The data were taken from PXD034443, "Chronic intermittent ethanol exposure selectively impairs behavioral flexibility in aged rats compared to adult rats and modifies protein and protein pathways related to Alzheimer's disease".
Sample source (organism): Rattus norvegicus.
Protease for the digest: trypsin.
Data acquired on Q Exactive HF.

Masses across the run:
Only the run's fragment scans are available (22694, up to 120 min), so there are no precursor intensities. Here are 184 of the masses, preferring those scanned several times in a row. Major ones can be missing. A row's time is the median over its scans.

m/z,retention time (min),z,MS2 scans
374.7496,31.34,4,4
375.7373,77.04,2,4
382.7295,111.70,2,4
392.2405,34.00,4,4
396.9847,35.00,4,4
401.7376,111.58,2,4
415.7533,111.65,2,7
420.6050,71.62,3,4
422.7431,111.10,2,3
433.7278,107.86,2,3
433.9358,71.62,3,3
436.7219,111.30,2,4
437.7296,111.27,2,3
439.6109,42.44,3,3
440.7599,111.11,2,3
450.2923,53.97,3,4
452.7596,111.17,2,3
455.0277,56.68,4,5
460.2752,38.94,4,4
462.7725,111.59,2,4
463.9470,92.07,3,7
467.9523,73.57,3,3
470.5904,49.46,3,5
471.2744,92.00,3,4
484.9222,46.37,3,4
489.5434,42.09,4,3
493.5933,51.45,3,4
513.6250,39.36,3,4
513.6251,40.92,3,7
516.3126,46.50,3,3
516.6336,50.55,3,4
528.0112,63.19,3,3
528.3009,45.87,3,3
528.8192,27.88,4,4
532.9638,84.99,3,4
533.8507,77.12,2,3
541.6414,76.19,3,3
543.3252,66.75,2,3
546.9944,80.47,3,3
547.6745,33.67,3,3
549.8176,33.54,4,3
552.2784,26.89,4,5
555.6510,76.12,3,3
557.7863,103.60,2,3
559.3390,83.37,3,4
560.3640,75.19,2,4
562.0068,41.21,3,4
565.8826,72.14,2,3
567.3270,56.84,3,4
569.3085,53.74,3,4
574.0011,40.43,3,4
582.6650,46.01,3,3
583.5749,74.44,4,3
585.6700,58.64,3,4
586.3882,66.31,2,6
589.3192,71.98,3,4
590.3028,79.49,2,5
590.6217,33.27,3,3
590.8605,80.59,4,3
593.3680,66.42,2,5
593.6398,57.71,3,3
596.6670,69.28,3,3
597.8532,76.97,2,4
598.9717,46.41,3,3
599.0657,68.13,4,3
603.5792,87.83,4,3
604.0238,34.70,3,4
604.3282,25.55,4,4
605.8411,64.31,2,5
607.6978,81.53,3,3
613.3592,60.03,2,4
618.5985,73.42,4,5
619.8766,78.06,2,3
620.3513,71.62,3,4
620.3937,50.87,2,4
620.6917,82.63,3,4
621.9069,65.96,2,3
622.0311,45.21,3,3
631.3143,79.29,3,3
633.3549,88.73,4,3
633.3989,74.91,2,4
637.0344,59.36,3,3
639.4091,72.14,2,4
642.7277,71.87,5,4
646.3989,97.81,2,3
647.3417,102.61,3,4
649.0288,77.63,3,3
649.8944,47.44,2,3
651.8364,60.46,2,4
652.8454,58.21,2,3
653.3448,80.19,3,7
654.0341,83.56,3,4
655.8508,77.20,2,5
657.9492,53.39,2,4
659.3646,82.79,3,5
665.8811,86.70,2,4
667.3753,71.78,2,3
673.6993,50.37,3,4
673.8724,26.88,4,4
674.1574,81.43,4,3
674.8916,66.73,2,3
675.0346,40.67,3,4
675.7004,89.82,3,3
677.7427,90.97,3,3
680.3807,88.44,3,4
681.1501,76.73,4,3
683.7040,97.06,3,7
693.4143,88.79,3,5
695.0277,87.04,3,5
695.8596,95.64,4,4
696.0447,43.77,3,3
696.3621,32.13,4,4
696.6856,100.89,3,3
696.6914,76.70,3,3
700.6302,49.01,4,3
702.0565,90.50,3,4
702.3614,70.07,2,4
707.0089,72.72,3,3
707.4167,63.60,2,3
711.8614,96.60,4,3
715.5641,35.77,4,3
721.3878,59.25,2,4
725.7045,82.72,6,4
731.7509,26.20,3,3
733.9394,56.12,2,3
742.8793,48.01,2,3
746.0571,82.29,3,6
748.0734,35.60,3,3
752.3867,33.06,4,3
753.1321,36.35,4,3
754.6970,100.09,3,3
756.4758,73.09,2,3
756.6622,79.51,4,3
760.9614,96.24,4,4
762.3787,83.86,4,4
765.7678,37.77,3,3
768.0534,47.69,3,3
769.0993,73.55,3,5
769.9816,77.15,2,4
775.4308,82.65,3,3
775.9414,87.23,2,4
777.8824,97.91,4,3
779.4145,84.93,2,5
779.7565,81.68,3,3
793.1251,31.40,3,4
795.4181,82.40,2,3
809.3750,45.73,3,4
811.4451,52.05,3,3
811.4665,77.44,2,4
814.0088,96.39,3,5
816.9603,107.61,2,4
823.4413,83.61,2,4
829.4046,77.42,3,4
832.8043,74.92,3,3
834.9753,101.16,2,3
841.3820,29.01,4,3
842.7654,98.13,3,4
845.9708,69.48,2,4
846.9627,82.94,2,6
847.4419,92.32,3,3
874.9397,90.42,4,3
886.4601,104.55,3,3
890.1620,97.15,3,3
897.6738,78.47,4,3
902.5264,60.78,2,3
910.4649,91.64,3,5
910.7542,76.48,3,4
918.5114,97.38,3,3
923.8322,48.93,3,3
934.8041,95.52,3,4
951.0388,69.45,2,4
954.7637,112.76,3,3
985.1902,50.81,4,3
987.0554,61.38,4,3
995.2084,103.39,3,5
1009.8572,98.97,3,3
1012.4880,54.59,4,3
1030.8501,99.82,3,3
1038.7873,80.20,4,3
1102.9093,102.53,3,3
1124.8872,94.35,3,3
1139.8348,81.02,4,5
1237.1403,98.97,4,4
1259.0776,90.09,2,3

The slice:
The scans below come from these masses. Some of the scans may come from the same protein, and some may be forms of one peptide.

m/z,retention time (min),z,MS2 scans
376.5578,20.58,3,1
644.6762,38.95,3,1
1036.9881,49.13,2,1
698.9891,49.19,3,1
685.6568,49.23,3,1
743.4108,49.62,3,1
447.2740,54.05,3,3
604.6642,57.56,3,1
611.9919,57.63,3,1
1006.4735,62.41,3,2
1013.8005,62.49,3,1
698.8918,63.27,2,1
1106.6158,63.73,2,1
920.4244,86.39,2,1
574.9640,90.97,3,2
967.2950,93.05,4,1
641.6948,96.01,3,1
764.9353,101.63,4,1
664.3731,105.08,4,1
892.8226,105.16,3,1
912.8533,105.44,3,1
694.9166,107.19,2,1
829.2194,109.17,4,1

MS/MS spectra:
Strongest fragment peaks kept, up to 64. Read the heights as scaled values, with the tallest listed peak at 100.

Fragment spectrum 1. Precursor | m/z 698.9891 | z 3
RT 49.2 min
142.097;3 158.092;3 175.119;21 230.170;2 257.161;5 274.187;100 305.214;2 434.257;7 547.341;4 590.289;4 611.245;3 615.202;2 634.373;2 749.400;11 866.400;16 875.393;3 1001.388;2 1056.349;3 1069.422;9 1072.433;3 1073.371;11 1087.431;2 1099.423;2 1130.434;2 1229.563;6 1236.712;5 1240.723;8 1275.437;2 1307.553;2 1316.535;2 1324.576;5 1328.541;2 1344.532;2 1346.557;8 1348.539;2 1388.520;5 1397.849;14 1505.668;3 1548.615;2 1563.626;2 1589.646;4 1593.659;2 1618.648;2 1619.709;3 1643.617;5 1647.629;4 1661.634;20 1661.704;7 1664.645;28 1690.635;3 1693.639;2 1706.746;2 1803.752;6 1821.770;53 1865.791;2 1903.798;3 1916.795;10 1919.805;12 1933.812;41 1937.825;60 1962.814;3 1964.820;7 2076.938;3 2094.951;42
What each peak is: 158.092 = y1-NH3; 175.119 = y1; 257.161 = y2-NH3; 274.187 = y2; 305.214 = whole tag; 434.257 = b1; 547.341 = b2; 590.289 = y5; 634.373 = b3; 866.400 = y7; 1229.563 = b9; 1307.553 = y12-NH3; 1324.576 = y12; 1505.668 = b11; 1548.615 = y14; 1619.709 = b12; 1661.704 = y15; 1706.746 = b13; 1803.752 = b14-H2O; 1821.770 = b14; 1903.798 = b15-NH3; 2094.951 = parent
Candidate: [+304.2071]-ELSDQAGSDFENSDVR and a sodium ion in place of a proton (+21.982 Da), position not fixed by the fragments - 0.90

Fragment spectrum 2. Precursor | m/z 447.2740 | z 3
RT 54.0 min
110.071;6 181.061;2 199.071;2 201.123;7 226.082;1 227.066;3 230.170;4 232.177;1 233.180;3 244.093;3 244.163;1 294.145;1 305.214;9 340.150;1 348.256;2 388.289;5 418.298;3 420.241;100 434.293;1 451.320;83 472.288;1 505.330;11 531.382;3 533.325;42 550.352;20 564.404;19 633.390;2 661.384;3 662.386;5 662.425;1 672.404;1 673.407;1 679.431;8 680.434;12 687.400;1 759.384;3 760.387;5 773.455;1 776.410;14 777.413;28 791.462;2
What each peak is: 305.214 = whole tag; 420.241 = b1; 434.293 = y1-NH3; 451.320 = y1; 564.404 = y2; 633.390 = a4; 661.384 = b4; 679.431 = y3; 776.410 = b5
Candidate: [+304.2071]-DVAADLK[+304.2071] - 0.65

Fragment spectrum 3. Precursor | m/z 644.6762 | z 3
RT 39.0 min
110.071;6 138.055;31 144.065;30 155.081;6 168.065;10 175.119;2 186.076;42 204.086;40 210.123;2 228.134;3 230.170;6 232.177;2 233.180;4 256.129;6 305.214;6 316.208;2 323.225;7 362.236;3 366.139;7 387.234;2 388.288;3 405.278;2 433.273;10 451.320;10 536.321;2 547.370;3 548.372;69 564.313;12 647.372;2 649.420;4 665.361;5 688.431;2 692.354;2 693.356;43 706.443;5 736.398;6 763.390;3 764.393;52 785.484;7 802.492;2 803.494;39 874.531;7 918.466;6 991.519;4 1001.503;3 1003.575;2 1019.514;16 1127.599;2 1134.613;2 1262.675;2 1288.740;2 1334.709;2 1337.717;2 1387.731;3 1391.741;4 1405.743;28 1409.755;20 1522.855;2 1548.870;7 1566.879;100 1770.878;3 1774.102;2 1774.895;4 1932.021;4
What each peak is: 138.055 = ox HexNAc fragment; 144.065 = ox HexNAc fragment; 155.081 = internal PG; 168.065 = ox HexNAc-2H2O; 186.076 = ox HexNAc-H2O; 204.086 = ox HexNAc; 256.129 = internal PGT; 305.214 = whole tag; 316.208 = y3-H2O++; 362.236 = b1; 366.139 = ox HexHexNAc; 405.278 = a2; 433.273 = b2; 451.320 = y1; 536.321 = a3; 548.372 = y2; 564.313 = b3; 649.420 = y3; 665.361 = a4; 688.431 = y4-H2O; 693.356 = b4; 706.443 = y4; 736.398 = a5; 764.393 = b5; 785.484 = y5-H2O; 803.494 = y5; 874.531 = y6; 918.466 = b7; 991.519 = a8; 1001.503 = b8-H2O; 1003.575 = y7; 1019.514 = b8; 1134.613 = y8; 1566.879 = Y0; 1932.021 = parent
Candidate: [+304.2071]-GAMEAPGT[+365.1322]PK[+304.2071] - 0.90

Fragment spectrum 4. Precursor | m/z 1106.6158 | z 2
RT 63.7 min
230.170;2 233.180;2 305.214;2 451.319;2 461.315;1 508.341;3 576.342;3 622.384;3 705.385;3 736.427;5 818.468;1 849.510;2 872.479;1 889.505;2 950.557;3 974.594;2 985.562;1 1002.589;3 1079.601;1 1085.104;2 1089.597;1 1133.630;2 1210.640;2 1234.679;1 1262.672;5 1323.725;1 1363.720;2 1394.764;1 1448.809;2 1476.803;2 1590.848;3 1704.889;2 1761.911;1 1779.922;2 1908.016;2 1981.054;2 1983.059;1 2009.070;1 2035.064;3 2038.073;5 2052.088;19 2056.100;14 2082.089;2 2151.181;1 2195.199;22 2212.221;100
What each peak is: 305.214 = whole tag; 451.319 = y1; 461.315 = b1; 508.341 = y2; 576.342 = b2; 622.384 = y3; 705.385 = b3; 736.427 = y4; 818.468 = b4; 849.510 = y5; 872.479 = b5-NH3; 889.505 = b5; 950.557 = y6; 974.594 = a6; 985.562 = b6-NH3; 1002.589 = b6; 1079.601 = y7; 1133.630 = b7; 1210.640 = y8; 1234.679 = a8; 1262.672 = b8; 1323.725 = y9; 1363.720 = b9; 1394.764 = y10; 1448.809 = a10; 1476.803 = b10; 1590.848 = b11; 1704.889 = b12; 1761.911 = b13; 2212.221 = parent
Candidate: [+304.2071]-RDEIAIMETINNGK[+304.2071] - 0.99

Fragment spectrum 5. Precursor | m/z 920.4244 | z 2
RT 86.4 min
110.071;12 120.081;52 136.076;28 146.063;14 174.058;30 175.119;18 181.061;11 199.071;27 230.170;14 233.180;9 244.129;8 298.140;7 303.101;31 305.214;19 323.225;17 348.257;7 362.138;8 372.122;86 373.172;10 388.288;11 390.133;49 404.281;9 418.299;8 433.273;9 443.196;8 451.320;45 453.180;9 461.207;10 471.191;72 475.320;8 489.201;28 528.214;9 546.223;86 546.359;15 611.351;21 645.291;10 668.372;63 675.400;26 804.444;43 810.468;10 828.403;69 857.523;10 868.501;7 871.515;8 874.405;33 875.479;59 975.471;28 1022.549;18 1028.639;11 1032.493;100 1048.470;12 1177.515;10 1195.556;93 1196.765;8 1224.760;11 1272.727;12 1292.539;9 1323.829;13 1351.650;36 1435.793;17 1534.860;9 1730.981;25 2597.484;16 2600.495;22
What each peak is: 120.081 = imm. F; 136.076 = imm. Y; 146.063 = a1; 174.058 = b1; 244.129 = internal SVG; 303.101 = b2; 305.214 = whole tag; 362.138 = a3; 372.122 = b3-H2O; 373.172 = internal ESVG; 390.133 = b3; 451.320 = y1; 461.207 = a4; 471.191 = b4-H2O; 489.201 = b4; 528.214 = b5-H2O; 546.223 = b5; 611.351 = y2; 645.291 = b6; 668.372 = y3; 828.403 = y4; 975.471 = y5; 1032.493 = y6; 1195.556 = y7; 1351.650 = y9
Candidate: [+42.0106]-MESVGVYGFC[+57.0215]GC[+57.0215]K[+304.2071] - 0.99

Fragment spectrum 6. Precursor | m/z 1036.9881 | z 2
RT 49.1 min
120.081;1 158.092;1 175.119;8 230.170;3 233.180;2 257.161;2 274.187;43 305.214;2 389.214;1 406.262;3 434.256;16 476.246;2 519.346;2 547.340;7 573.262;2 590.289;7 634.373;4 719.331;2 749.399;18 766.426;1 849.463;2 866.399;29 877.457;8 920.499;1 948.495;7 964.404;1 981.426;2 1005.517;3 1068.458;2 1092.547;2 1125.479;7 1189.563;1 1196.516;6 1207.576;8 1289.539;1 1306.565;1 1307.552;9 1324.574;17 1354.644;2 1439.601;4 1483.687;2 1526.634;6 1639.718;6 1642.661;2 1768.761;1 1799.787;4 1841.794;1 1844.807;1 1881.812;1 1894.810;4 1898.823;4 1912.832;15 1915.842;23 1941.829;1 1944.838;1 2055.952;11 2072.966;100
Relative to scan 1, the neutral mass is about 21.98 Da lighter. Shared peaks include scan 1's b1, b2, b3, y1, y2, y5, y7 and y12. Shifted by that mass: scan 1's b9 to 1207.576, b11 to 1483.687, b14 to 1799.787, y14 to 1526.634, y15 to 1639.718.
What each peak is: 120.081 = imm. F; 158.092 = y1-NH3; 175.119 = y1; 257.161 = y2-NH3; 274.187 = y2; 305.214 = whole tag; 389.214 = y3; 406.262 = a1; 434.256 = b1; 476.246 = y4; 519.346 = a2; 547.340 = b2; 573.262 = y5-NH3; 590.289 = y5; 634.373 = b3; 719.331 = y6; 749.399 = b4; 849.463 = a5; 866.399 = y7; 877.457 = b5; 920.499 = a6; 948.495 = b6; 964.404 = y8-NH3; 981.426 = y8; 1005.517 = b7; 1068.458 = y9; 1092.547 = b8; 1125.479 = y10; 1189.563 = b9-H2O; 1196.516 = y11; 1207.576 = b9; 1306.565 = y12-H2O; 1307.552 = y12-NH3; 1324.574 = y12; 1354.644 = b10; 1439.601 = y13; 1483.687 = b11; 1526.634 = y14; 1639.718 = y15; 1799.787 = b14; 2072.966 = parent
Candidate: [+304.2071]-ELSDQAGSDFENSDVR - 0.99

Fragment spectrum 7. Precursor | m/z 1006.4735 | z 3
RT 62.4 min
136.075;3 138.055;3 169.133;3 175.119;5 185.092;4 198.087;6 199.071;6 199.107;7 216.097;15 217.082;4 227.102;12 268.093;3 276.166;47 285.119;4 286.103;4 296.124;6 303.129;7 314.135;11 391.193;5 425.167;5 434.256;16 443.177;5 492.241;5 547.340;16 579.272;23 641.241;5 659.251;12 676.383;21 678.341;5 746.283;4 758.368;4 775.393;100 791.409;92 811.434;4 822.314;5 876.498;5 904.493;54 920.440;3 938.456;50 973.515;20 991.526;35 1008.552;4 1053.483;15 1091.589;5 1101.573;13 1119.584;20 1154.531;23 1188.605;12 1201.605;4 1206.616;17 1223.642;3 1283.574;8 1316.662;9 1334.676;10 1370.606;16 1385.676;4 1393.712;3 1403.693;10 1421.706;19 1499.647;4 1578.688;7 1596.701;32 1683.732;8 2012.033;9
What each peak is: 136.075 = imm. Y; 175.119 = y1; 185.092 = internal SP; 198.087 = internal SQ-H2O; 199.071 = internal ES-H2O; 199.107 = internal PE-CO; 216.097 = internal SQ; 217.082 = internal ES; 227.102 = internal PE; 276.166 = y2; 285.119 = internal SQS-H2O; 296.124 = internal SPE-H2O; 303.129 = internal SQS; 314.135 = internal SPE; 391.193 = y3; 434.256 = b1; 443.177 = internal PESE; 492.241 = y4; 547.340 = b2; 579.272 = y5; 659.251 = internal PESETD; 676.383 = b3; 678.341 = y6; 758.368 = y7-NH3; 775.393 = y7; 791.409 = b4; 876.498 = a5; 904.493 = b5; 920.440 = y8-H2O; 938.456 = y8; 973.515 = b6-H2O; 991.526 = b6; 1053.483 = y9; 1091.589 = a7; 1101.573 = b7-H2O; 1119.584 = b7; 1154.531 = y10; 1188.605 = b8-H2O; 1206.616 = b8; 1283.574 = y11; 1316.662 = b9-H2O; 1334.676 = b9; 1370.606 = y12; 1393.712 = a10; 1403.693 = b10-H2O; 1421.706 = b10; 1499.647 = y13; 1578.688 = y14-H2O; 1596.701 = y14; 1683.732 = y15
Candidate: [+304.2071]-EIEDLSQSQSPESETDYPVSTDTR - 0.99

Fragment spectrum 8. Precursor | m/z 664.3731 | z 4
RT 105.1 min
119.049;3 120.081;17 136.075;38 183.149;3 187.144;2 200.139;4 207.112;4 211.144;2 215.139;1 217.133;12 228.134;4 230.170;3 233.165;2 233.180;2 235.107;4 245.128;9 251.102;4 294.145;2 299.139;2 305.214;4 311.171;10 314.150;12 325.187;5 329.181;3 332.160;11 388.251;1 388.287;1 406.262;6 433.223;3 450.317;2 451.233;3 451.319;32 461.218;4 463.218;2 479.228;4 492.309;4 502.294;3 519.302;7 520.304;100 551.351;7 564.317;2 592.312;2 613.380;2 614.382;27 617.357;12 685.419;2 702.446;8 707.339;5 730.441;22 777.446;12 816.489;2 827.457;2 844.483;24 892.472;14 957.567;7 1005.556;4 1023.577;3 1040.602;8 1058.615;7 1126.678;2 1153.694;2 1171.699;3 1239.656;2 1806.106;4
What each peak is: 120.081 = imm. F; 136.075 = imm. Y; 183.149 = internal PL-CO; 187.144 = internal IT-CO; 200.139 = internal LN-CO; 207.112 = internal FS-CO; 211.144 = internal PL; 215.139 = internal IT; 217.133 = internal PF-CO; 228.134 = internal LN; 235.107 = internal FS; 245.128 = internal PF; 305.214 = whole tag; 311.171 = internal NIT-H2O; 314.150 = internal PFS-H2O; 325.187 = internal NPL; 329.181 = internal NIT; 332.160 = internal PFS; 406.262 = b1; 451.319 = y1; 463.218 = internal SFID; 479.228 = internal PFSF; 492.309 = a2; 502.294 = b2-H2O; 520.304 = b2; 592.312 = internal PFSFI; 614.382 = y2; 617.357 = b3; 702.446 = a4; 707.339 = internal PFSFID; 730.441 = b4; 777.446 = y3; 816.489 = a5; 827.457 = b5-NH3; 844.483 = b5; 892.472 = y4; 957.567 = b6; 1005.556 = y5; 1040.602 = b7-H2O; 1058.615 = b7; 1153.694 = b8-H2O; 1171.699 = b8; 1239.656 = y7
Candidate: [+304.2071]-TNPLNITLPFSFIDYYK[+304.2071] - 0.99

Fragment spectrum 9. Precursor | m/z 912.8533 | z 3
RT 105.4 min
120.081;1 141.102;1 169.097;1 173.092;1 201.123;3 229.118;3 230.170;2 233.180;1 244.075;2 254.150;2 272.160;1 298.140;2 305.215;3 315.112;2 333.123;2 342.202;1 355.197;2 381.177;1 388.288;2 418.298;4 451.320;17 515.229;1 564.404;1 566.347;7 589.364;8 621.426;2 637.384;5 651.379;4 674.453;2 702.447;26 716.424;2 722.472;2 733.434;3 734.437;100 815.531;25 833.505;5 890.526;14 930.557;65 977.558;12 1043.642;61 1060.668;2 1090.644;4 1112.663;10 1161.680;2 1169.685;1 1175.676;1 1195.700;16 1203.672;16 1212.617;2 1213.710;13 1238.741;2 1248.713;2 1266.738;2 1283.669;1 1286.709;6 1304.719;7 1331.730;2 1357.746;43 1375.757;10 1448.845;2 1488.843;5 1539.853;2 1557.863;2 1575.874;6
What each peak is: 141.102 = internal PA-CO; 169.097 = internal PA; 173.092 = internal TA; 201.123 = internal LS; 229.118 = internal LD; 254.150 = internal GVP; 272.160 = internal ALS; 305.215 = whole tag; 315.112 = internal C[+57.0215]TA-H2O; 333.123 = internal C[+57.0215]TA; 342.202 = internal ILD; 418.298 = b1; 451.320 = y1; 566.347 = y2; 589.364 = b3; 637.384 = y3; 674.453 = a4; 702.447 = b4; 716.424 = y4-H2O; 734.437 = y4; 815.531 = b5; 833.505 = y5; 890.526 = y6; 930.557 = b6; 977.558 = y7; 1043.642 = b7; 1090.644 = y8; 1161.680 = y9; 1175.676 = a8; 1203.672 = b8; 1248.713 = y10; 1286.709 = b9-H2O; 1304.719 = b9; 1357.746 = b10-H2O; 1375.757 = b10; 1488.843 = b11; 1557.863 = b12-H2O; 1575.874 = b12
Candidate: [+304.2071]-IGNILDLC[+57.0215]TALSALSGVPADK[+304.2071] - 0.99

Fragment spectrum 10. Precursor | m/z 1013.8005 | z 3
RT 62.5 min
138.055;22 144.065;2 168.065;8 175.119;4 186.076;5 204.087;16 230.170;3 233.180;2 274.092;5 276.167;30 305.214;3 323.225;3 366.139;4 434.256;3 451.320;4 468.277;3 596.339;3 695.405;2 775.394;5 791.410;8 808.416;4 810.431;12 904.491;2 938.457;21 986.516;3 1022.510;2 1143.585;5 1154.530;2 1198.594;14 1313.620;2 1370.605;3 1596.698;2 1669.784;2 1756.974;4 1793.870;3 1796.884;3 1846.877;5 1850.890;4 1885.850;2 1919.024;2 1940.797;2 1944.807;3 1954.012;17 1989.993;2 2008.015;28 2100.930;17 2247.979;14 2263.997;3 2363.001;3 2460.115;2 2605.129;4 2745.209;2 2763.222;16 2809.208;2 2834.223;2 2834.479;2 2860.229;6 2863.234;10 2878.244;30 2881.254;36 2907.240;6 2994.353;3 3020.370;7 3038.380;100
What each peak is: 175.119 = y1; 276.167 = y2; 305.214 = whole tag; 434.256 = b1; 775.394 = y7; 791.410 = b4; 904.491 = b5; 938.457 = y8; 1154.530 = y10; 1370.605 = y12; 1669.784 = b12; 1885.850 = b14; 2247.979 = b17-NH3
Candidate: [+304.2071]-EIEDLSQSQSPESETDYPVSTDTR, carrying a sodium ion in place of a proton (+21.982 Da) at an undetermined site - 0.40

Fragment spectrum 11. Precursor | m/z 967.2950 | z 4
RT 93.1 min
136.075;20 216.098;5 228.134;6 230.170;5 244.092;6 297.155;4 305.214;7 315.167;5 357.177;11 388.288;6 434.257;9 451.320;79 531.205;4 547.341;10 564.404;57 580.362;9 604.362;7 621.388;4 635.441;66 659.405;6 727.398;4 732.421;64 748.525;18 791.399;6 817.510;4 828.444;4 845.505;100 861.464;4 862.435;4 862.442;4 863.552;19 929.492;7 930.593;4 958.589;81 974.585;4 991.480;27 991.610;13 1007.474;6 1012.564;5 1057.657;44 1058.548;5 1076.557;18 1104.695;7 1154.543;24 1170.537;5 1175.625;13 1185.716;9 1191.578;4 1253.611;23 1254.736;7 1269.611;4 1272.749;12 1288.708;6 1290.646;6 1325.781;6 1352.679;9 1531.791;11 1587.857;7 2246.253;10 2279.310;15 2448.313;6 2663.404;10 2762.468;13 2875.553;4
What each peak is: 216.098 = internal QS; 228.134 = internal VQ; 244.092 = internal QD; 297.155 = internal VQS-H2O; 305.214 = whole tag; 315.167 = internal VQS; 357.177 = internal IQD; 434.257 = b1; 451.320 = y1; 547.341 = b2; 564.404 = y2; 604.362 = b3; 635.441 = y3; 659.405 = internal PEK[+304.2071]; 732.421 = b4; 748.525 = y4; 817.510 = a5; 845.505 = b5; 861.464 = internal PEK[+304.2071]SD; 863.552 = y5; 930.593 = a6; 958.589 = b6; 974.585 = y6-NH3; 991.610 = y6; 1057.657 = b7; 1104.695 = y7; 1185.716 = b8; 1254.736 = b9-H2O; 1272.749 = b9; 1288.708 = y18-H2O++; 1325.781 = b10-H2O; 1587.857 = b12; 2246.253 = b15; 2279.310 = y15; 2448.313 = b17; 2663.404 = b19; 2762.468 = b20; 2875.553 = b21
Candidate: [+304.2071]-EIGQLIVQSAEDPEK[+304.2071]SDSQVIQDIALK[+304.2071] - 0.99

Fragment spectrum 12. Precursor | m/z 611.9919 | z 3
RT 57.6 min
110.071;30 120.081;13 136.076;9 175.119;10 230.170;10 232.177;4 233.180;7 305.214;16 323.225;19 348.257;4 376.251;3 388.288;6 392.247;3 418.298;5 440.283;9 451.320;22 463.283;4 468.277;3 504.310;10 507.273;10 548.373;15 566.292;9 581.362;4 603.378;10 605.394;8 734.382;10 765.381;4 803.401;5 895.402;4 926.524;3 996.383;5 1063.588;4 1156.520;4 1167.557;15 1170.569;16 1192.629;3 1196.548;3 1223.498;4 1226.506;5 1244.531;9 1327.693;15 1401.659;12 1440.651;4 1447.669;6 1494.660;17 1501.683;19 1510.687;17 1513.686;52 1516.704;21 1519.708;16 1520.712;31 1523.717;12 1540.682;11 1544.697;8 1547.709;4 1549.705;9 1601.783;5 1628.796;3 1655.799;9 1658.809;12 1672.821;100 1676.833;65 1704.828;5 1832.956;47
What each peak is: 305.214 = whole tag; 392.247 = b1; 451.320 = y1; 507.273 = b2; 926.524 = y5; 1156.520 = b7; 1327.693 = y8
Candidate: [+304.2071]-SDWTNPEINK[+304.2071] with a sodium ion in place of a proton (+21.982 Da); the site is not settled - 0.35

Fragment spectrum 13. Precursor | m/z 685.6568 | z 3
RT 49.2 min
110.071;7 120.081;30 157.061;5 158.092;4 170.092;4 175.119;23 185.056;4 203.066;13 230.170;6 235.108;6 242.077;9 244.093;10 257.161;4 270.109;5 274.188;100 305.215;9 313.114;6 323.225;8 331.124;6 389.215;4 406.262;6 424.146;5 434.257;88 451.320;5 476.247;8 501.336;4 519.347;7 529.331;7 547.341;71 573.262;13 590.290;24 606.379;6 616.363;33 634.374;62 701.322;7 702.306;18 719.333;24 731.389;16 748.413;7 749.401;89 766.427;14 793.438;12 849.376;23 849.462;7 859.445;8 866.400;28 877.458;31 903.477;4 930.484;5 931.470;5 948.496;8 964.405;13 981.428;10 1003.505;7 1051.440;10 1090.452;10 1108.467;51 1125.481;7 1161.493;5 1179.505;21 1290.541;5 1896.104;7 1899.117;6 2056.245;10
What each peak is: no ion series assigned
Candidate: none found

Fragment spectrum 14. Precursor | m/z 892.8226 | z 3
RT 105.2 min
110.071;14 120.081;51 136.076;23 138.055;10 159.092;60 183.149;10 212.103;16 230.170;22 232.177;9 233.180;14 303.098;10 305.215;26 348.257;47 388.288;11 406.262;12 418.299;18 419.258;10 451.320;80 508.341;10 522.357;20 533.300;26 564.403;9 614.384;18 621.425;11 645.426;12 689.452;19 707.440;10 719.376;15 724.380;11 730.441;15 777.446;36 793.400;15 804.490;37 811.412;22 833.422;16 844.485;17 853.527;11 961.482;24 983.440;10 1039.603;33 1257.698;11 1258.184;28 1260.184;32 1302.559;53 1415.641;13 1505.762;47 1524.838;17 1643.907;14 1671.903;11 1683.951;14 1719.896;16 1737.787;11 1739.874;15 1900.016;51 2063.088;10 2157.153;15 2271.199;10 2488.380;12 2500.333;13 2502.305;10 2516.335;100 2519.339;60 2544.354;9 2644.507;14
What each peak is: no ion series assigned
Candidate: unassigned

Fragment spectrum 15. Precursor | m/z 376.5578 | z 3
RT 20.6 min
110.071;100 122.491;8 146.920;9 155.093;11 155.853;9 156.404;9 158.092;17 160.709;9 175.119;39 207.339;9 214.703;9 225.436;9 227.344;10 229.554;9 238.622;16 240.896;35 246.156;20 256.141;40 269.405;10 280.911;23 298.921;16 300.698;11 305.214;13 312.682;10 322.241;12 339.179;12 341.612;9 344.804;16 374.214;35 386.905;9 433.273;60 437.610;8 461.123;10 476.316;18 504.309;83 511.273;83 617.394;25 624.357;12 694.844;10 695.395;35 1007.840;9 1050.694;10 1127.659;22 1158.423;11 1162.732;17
What each peak is: 110.071 = imm. H; 158.092 = y1-NH3; 175.119 = y1; 246.156 = y2; 256.141 = y4++; 305.214 = whole tag; 312.682 = y5++; 374.214 = y3; 433.273 = b1; 476.316 = a2; 504.309 = b2; 511.273 = y4; 617.394 = b3; 624.357 = y5; 695.395 = y6; 1127.659 = parent
Candidate: [+304.2071]-QAIHQAR - 0.60 / [+304.2071]-QALHQAR - 0.35
I/L variants: identical fragment masses.

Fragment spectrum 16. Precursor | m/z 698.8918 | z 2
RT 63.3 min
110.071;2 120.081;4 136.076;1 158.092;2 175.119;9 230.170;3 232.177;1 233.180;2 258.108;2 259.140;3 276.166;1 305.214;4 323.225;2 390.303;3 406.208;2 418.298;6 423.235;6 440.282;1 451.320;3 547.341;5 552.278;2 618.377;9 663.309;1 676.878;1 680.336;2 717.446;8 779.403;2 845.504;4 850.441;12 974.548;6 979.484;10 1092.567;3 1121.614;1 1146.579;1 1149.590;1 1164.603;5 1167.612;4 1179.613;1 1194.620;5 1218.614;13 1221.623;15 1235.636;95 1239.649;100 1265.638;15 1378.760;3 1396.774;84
What each peak is: 120.081 = imm. F; 158.092 = y1-NH3; 175.119 = y1; 259.140 = y2-NH3; 276.166 = y2; 305.214 = whole tag; 390.303 = a1; 406.208 = y3-NH3; 418.298 = b1; 423.235 = y3; 547.341 = b2; 552.278 = y4; 618.377 = b3; 663.309 = y5-NH3; 680.336 = y5; 717.446 = b4; 779.403 = y6; 845.504 = b5; 850.441 = y7; 974.548 = b6; 979.484 = y8; 1121.614 = b7; 1396.774 = parent
Candidate: [+304.2071]-IEAVQEFTR - 0.99

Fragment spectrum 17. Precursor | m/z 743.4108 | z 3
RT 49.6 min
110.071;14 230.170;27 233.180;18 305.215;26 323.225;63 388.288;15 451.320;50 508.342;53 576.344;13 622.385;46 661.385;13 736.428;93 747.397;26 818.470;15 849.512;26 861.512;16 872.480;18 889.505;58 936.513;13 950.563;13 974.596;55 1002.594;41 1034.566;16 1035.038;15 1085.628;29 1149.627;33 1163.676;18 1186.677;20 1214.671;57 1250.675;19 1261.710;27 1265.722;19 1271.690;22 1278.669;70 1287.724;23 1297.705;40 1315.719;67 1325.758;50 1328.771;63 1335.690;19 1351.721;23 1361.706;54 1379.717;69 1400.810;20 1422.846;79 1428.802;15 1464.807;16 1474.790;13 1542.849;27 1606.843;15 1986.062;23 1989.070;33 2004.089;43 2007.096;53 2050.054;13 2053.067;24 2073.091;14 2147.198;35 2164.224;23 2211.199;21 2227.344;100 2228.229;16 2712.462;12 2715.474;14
Compared with scan 4, this peptide measures about 15.99 Da heavier. The peaks in common include scan 4's b5, b6, y1, y2, y3, y4, y5 and y6. Moved by the same mass: scan 4's b7 to 1149.627, b8 to 1278.669, b9 to 1379.717, b11 to 1606.843.
What each peak is: 305.215 = whole tag; 451.320 = y1; 508.342 = y2; 576.344 = b2; 622.385 = y3; 736.428 = y4; 818.470 = b4; 849.512 = y5; 861.512 = a5; 872.480 = b5-NH3; 889.505 = b5; 950.563 = y6; 974.596 = a6; 1002.594 = b6; 1085.628 = b7-CH4SO; 1149.627 = b7; 1214.671 = b8-CH4SO; 1250.675 = a8; 1278.669 = b8; 1315.719 = b9-CH4SO; 1351.721 = a9; 1361.706 = b9-H2O; 1379.717 = b9; 1428.802 = b10-CH4SO; 1474.790 = b10-H2O; 1542.849 = b11-CH4SO; 1606.843 = b11; 2228.229 = parent
Candidate: [+304.2071]-RDEIAIM[+15.9949]ETINNGK[+304.2071] - 0.99

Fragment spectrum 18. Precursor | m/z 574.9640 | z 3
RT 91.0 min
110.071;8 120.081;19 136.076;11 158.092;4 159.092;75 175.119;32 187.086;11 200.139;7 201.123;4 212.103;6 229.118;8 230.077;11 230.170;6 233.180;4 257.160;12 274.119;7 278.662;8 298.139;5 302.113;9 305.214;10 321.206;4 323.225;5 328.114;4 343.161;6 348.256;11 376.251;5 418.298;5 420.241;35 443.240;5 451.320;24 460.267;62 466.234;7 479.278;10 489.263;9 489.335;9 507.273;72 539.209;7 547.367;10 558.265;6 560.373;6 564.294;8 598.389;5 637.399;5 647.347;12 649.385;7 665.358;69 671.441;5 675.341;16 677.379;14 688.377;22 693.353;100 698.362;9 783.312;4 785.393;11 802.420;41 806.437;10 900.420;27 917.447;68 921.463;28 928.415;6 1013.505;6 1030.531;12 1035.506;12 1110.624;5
What each peak is: 158.092 = y1-NH3; 159.092 = imm. W; 175.119 = y1; 201.123 = internal LD-CO; 229.118 = internal LD; 230.077 = internal DN; 257.160 = y2-NH3; 274.119 = internal SW; 302.113 = internal DW; 305.214 = whole tag; 343.161 = internal LDN; 420.241 = b1; 443.240 = y3-NH3; 460.267 = y3; 479.278 = a2; 489.263 = b2-H2O; 507.273 = b2; 558.265 = y4-NH3; 665.358 = a3; 675.341 = b3-H2O; 688.377 = y5; 693.353 = b3; 785.393 = y6-NH3; 802.420 = y6; 806.437 = b4; 900.420 = y7-NH3; 917.447 = y7; 921.463 = b5; 1013.505 = y8-NH3; 1030.531 = y8; 1035.506 = b6
Candidate: [+304.2071]-DSWLDNIDWVR - 0.99

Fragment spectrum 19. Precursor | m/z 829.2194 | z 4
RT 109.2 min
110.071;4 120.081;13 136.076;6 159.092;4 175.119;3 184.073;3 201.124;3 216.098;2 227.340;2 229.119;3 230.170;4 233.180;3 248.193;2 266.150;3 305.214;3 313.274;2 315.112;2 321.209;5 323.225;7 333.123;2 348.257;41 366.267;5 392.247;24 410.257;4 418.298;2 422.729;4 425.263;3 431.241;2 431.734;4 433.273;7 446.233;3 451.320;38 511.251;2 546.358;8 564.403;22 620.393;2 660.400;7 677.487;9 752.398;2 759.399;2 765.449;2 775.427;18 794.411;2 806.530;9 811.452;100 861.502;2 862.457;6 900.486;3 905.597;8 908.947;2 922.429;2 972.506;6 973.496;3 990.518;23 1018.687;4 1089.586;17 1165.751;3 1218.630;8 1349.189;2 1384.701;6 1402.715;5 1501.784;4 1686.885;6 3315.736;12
What each peak is: 120.081 = imm. F; 201.124 = internal TV; 216.098 = internal SQ; 229.119 = internal VE; 305.214 = whole tag; 315.112 = internal C[+57.0215]AT-H2O; 333.123 = internal C[+57.0215]AT; 433.273 = b1; 451.320 = y1; 546.358 = b2; 564.403 = y2; 660.400 = b3; 677.487 = y3; 775.427 = b4; 806.530 = y4; 862.457 = b5; 905.597 = y5; 972.506 = b6-H2O; 973.496 = b6-NH3; 990.518 = b6; 1018.687 = y6; 1089.586 = b7; 1165.751 = y7; 1218.630 = b8; 1402.715 = b10-H2O; 1501.784 = b11-H2O
Candidate: [+304.2071]-QLNDSQVETTVC[+57.0215]ATLLAFLVELLK[+304.2071] - 0.99

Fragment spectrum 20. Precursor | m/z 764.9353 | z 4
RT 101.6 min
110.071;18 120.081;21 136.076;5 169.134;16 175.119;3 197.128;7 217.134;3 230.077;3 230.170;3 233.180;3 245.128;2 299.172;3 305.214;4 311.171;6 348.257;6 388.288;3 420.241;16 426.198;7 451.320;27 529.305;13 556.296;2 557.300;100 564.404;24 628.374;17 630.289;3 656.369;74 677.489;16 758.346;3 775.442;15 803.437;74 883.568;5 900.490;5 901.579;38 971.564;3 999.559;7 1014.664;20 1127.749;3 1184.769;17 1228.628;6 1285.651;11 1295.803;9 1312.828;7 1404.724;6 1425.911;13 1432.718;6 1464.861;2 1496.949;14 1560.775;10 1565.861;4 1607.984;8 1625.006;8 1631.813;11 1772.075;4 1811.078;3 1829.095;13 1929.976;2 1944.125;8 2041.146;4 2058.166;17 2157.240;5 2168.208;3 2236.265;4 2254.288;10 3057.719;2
What each peak is: 110.071 = imm. H; 120.081 = imm. F; 169.134 = internal PV-CO; 197.128 = internal PV; 217.134 = internal FP-CO; 230.077 = internal ND; 245.128 = internal FP; 299.172 = internal LQG; 305.214 = whole tag; 311.171 = internal PVN; 420.241 = b1; 426.198 = internal PVND; 451.320 = y1; 529.305 = a2; 557.300 = b2; 564.404 = y2; 628.374 = a3; 630.289 = internal PVNDGF; 656.369 = b3; 677.489 = y3; 775.442 = a4; 803.437 = b4; 883.568 = y5-H2O; 900.490 = b5; 901.579 = y5; 971.564 = a6; 999.559 = b6; 1014.664 = y6; 1127.749 = y7; 1184.769 = y8; 1228.628 = b8; 1285.651 = b9; 1295.803 = y9-NH3; 1312.828 = y9; 1404.724 = a10; 1425.911 = y10; 1432.718 = b10; 1496.949 = y11; 1560.775 = b11; 1607.984 = y12-NH3; 1625.006 = y12; 1631.813 = b12; 1772.075 = y13; 1811.078 = y14-H2O; 1829.095 = y14; 1929.976 = b15; 1944.125 = y15; 2041.146 = y16-NH3; 2058.166 = y16; 2157.240 = y17; 2236.265 = y18-H2O; 2254.288 = y18
Candidate: [+304.2071]-DHVFPVNDGFQALQGIIHSILK[+304.2071] - 0.99

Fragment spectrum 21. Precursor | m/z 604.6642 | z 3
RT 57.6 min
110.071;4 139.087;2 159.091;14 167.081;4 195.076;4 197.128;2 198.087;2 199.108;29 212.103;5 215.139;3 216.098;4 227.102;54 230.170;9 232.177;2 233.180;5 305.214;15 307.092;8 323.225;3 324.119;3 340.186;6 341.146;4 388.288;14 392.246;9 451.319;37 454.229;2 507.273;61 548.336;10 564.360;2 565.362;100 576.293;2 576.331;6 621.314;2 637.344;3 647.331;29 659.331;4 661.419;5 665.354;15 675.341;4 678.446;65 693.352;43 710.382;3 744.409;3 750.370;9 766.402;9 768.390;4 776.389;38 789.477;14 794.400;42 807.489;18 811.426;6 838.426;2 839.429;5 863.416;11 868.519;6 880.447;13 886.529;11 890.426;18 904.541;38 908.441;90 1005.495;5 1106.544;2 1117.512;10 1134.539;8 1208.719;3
What each peak is: 159.091 = imm. W; 198.087 = internal TN-H2O; 199.108 = internal PE-CO; 212.103 = internal NP; 216.098 = internal TN; 227.102 = internal PE; 305.214 = whole tag; 340.186 = internal PEI; 341.146 = internal NPE; 392.246 = b1; 451.319 = y1; 454.229 = internal NPEI; 507.273 = b2; 548.336 = y2-NH3; 565.362 = y2; 661.419 = y3-NH3; 665.354 = a3; 675.341 = b3-H2O; 678.446 = y3; 693.352 = b3; 766.402 = a4; 776.389 = b4-H2O; 789.477 = y4-H2O; 794.400 = b4; 807.489 = y4; 880.447 = a5; 886.529 = y5-H2O; 890.426 = b5-H2O; 904.541 = y5; 908.441 = b5; 1005.495 = b6; 1106.544 = a7; 1117.512 = b7-NH3; 1134.539 = b7
Candidate: [+304.2071]-SDWTNPEINK[+304.2071] - 0.99

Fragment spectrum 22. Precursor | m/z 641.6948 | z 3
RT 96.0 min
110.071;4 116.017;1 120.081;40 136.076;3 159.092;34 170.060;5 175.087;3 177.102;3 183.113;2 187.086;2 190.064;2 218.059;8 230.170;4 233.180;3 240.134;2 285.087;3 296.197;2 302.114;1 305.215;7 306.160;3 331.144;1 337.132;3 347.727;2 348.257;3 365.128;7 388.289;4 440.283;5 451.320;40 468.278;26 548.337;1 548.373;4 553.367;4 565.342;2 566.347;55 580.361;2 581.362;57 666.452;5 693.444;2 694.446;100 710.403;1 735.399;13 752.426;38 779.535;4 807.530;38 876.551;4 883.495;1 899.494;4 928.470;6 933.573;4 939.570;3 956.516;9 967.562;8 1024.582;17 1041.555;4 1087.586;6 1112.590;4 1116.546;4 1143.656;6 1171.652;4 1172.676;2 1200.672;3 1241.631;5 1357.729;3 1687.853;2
What each peak is: 120.081 = imm. F; 136.076 = imm. Y; 159.092 = imm. W; 190.064 = internal C[+57.0215]G-CO; 218.059 = internal C[+57.0215]G; 302.114 = internal WD; 305.215 = whole tag; 331.144 = internal IC[+57.0215]G; 365.128 = internal C[+57.0215]GF; 440.283 = a1; 451.320 = y1; 468.278 = b1; 548.337 = y2-H2O; 553.367 = a2; 566.347 = y2; 581.362 = b2; 666.452 = a3; 694.446 = b3; 735.399 = y3-NH3; 752.426 = y3; 779.535 = a4; 807.530 = b4; 899.494 = y4; 939.570 = a5; 956.516 = y5; 967.562 = b5; 1024.582 = b6; 1116.546 = y6; 1143.656 = a7; 1171.652 = b7; 1357.729 = b8
Candidate: [+304.2071]-YILIC[+57.0215]GFWDK[+304.2071] - 0.99

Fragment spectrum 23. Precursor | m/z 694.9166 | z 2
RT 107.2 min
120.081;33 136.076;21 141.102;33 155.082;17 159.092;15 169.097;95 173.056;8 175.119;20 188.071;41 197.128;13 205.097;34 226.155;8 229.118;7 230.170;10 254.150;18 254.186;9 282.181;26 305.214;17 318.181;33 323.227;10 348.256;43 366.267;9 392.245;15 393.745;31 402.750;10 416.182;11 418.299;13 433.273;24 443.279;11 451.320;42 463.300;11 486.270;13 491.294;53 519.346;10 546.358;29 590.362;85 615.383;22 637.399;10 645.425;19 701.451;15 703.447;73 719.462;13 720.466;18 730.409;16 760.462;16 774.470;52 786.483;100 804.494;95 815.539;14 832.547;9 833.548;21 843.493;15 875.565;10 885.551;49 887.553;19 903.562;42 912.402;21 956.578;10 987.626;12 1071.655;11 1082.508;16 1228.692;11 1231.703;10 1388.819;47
What each peak is: 159.092 = imm. W; 205.097 = y1; 282.181 = internal PAI; 305.214 = whole tag; 318.181 = y2; 463.300 = a1; 486.270 = y4; 491.294 = b1; 590.362 = b2; 703.447 = b3; 786.483 = b4-H2O; 804.494 = b4; 875.565 = a5; 885.551 = b5-H2O; 903.562 = b5; 1071.655 = b7; 1388.819 = parent
Candidate: [+304.2071]-WVITVPAIW - 0.80 / [+304.2071]-WVLTVPAIW - 0.15
I/L variants: identical fragment masses.

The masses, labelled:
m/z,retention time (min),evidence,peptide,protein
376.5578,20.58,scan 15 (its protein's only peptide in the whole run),[+304.2071]-QAIHQAR (I or L uncertain),a variant or close relative of Kcnn2 (rests on one peptide)
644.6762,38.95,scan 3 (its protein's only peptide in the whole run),[+304.2071]-GAMEAPGT[+365.1322]PK[+304.2071],Prrt3 (rests on one peptide)
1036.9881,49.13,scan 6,[+304.2071]-ELSDQAGSDFENSDVR,Hspa12a
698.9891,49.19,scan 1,[+304.2071]-ELSDQAGSDFENSDVR with a sodium ion in place of a proton (+21.982 Da); the site is not settled,Hspa12a
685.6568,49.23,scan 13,unknown,-
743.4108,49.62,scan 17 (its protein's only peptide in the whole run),[+304.2071]-RDEIAIM[+15.9949]ETINNGK[+304.2071],Aldh9a1 (rests on one peptide)
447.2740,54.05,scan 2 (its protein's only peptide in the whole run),[+304.2071]-DVAADLK[+304.2071] (uncertain),"Wnt11, if the peptide is right (rests on one peptide)"
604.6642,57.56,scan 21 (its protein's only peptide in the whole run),[+304.2071]-SDWTNPEINK[+304.2071],Emc8 (rests on one peptide)
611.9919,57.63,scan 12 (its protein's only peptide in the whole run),"[+304.2071]-SDWTNPEINK[+304.2071], carrying a sodium ion in place of a proton (+21.982 Da) at an undetermined site (only a guess)","Emc8, if the peptide is right (rests on one peptide)"
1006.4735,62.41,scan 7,[+304.2071]-EIEDLSQSQSPESETDYPVSTDTR,Nbea
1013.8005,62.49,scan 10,[+304.2071]-EIEDLSQSQSPESETDYPVSTDTR with a sodium ion in place of a proton (+21.982 Da) (unlocalised) (only a guess),"Nbea, if the peptide is right"
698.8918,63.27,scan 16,[+304.2071]-IEAVQEFTR,Dennd10
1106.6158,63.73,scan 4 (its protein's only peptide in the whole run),[+304.2071]-RDEIAIMETINNGK[+304.2071],Aldh9a1 (rests on one peptide)
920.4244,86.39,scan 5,[+42.0106]-MESVGVYGFC[+57.0215]GC[+57.0215]K[+304.2071],Hspa12a
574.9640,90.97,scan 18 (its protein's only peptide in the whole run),[+304.2071]-DSWLDNIDWVR,Cd2bp2 (rests on one peptide)
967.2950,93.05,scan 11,[+304.2071]-EIGQLIVQSAEDPEK[+304.2071]SDSQVIQDIALK[+304.2071],Dennd10
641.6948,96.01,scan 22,[+304.2071]-YILIC[+57.0215]GFWDK[+304.2071],Nbea
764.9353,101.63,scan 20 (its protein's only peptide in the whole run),[+304.2071]-DHVFPVNDGFQALQGIIHSILK[+304.2071],Antxr1 (rests on one peptide)
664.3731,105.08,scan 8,[+304.2071]-TNPLNITLPFSFIDYYK[+304.2071],Hspa12a
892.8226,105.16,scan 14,unknown,-
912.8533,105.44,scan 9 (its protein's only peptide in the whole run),[+304.2071]-IGNILDLC[+57.0215]TALSALSGVPADK[+304.2071],Usp15 (rests on one peptide)
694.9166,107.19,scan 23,[+304.2071]-WVITVPAIW (I or L uncertain),Hspa12a
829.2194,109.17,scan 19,[+304.2071]-QLNDSQVETTVC[+57.0215]ATLLAFLVELLK[+304.2071],Nbea

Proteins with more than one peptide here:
- Scans 1, 5, 6, 8 and 23: 4 peptides of Heat shock 70 kDa protein 12A (Hspa12a, A0A8I6A691). These scans cover residues 2-14, 199-223 and 414-430 of its 691 residues.
- Scans 7, 19 and 22: 3 peptides of Neurobeachin (Nbea, A0A8I6AB61). These scans cover residues 505-528, 994-1017 and 2683-2692 of its 2938 residues. Scan 10 may belong here too.
- Scans 11 and 16: 2 peptides of DENN domain containing 10 (Dennd10, A0ABK0LUV8). These scans cover residues 210-218 and 298-324 of its 418 residues.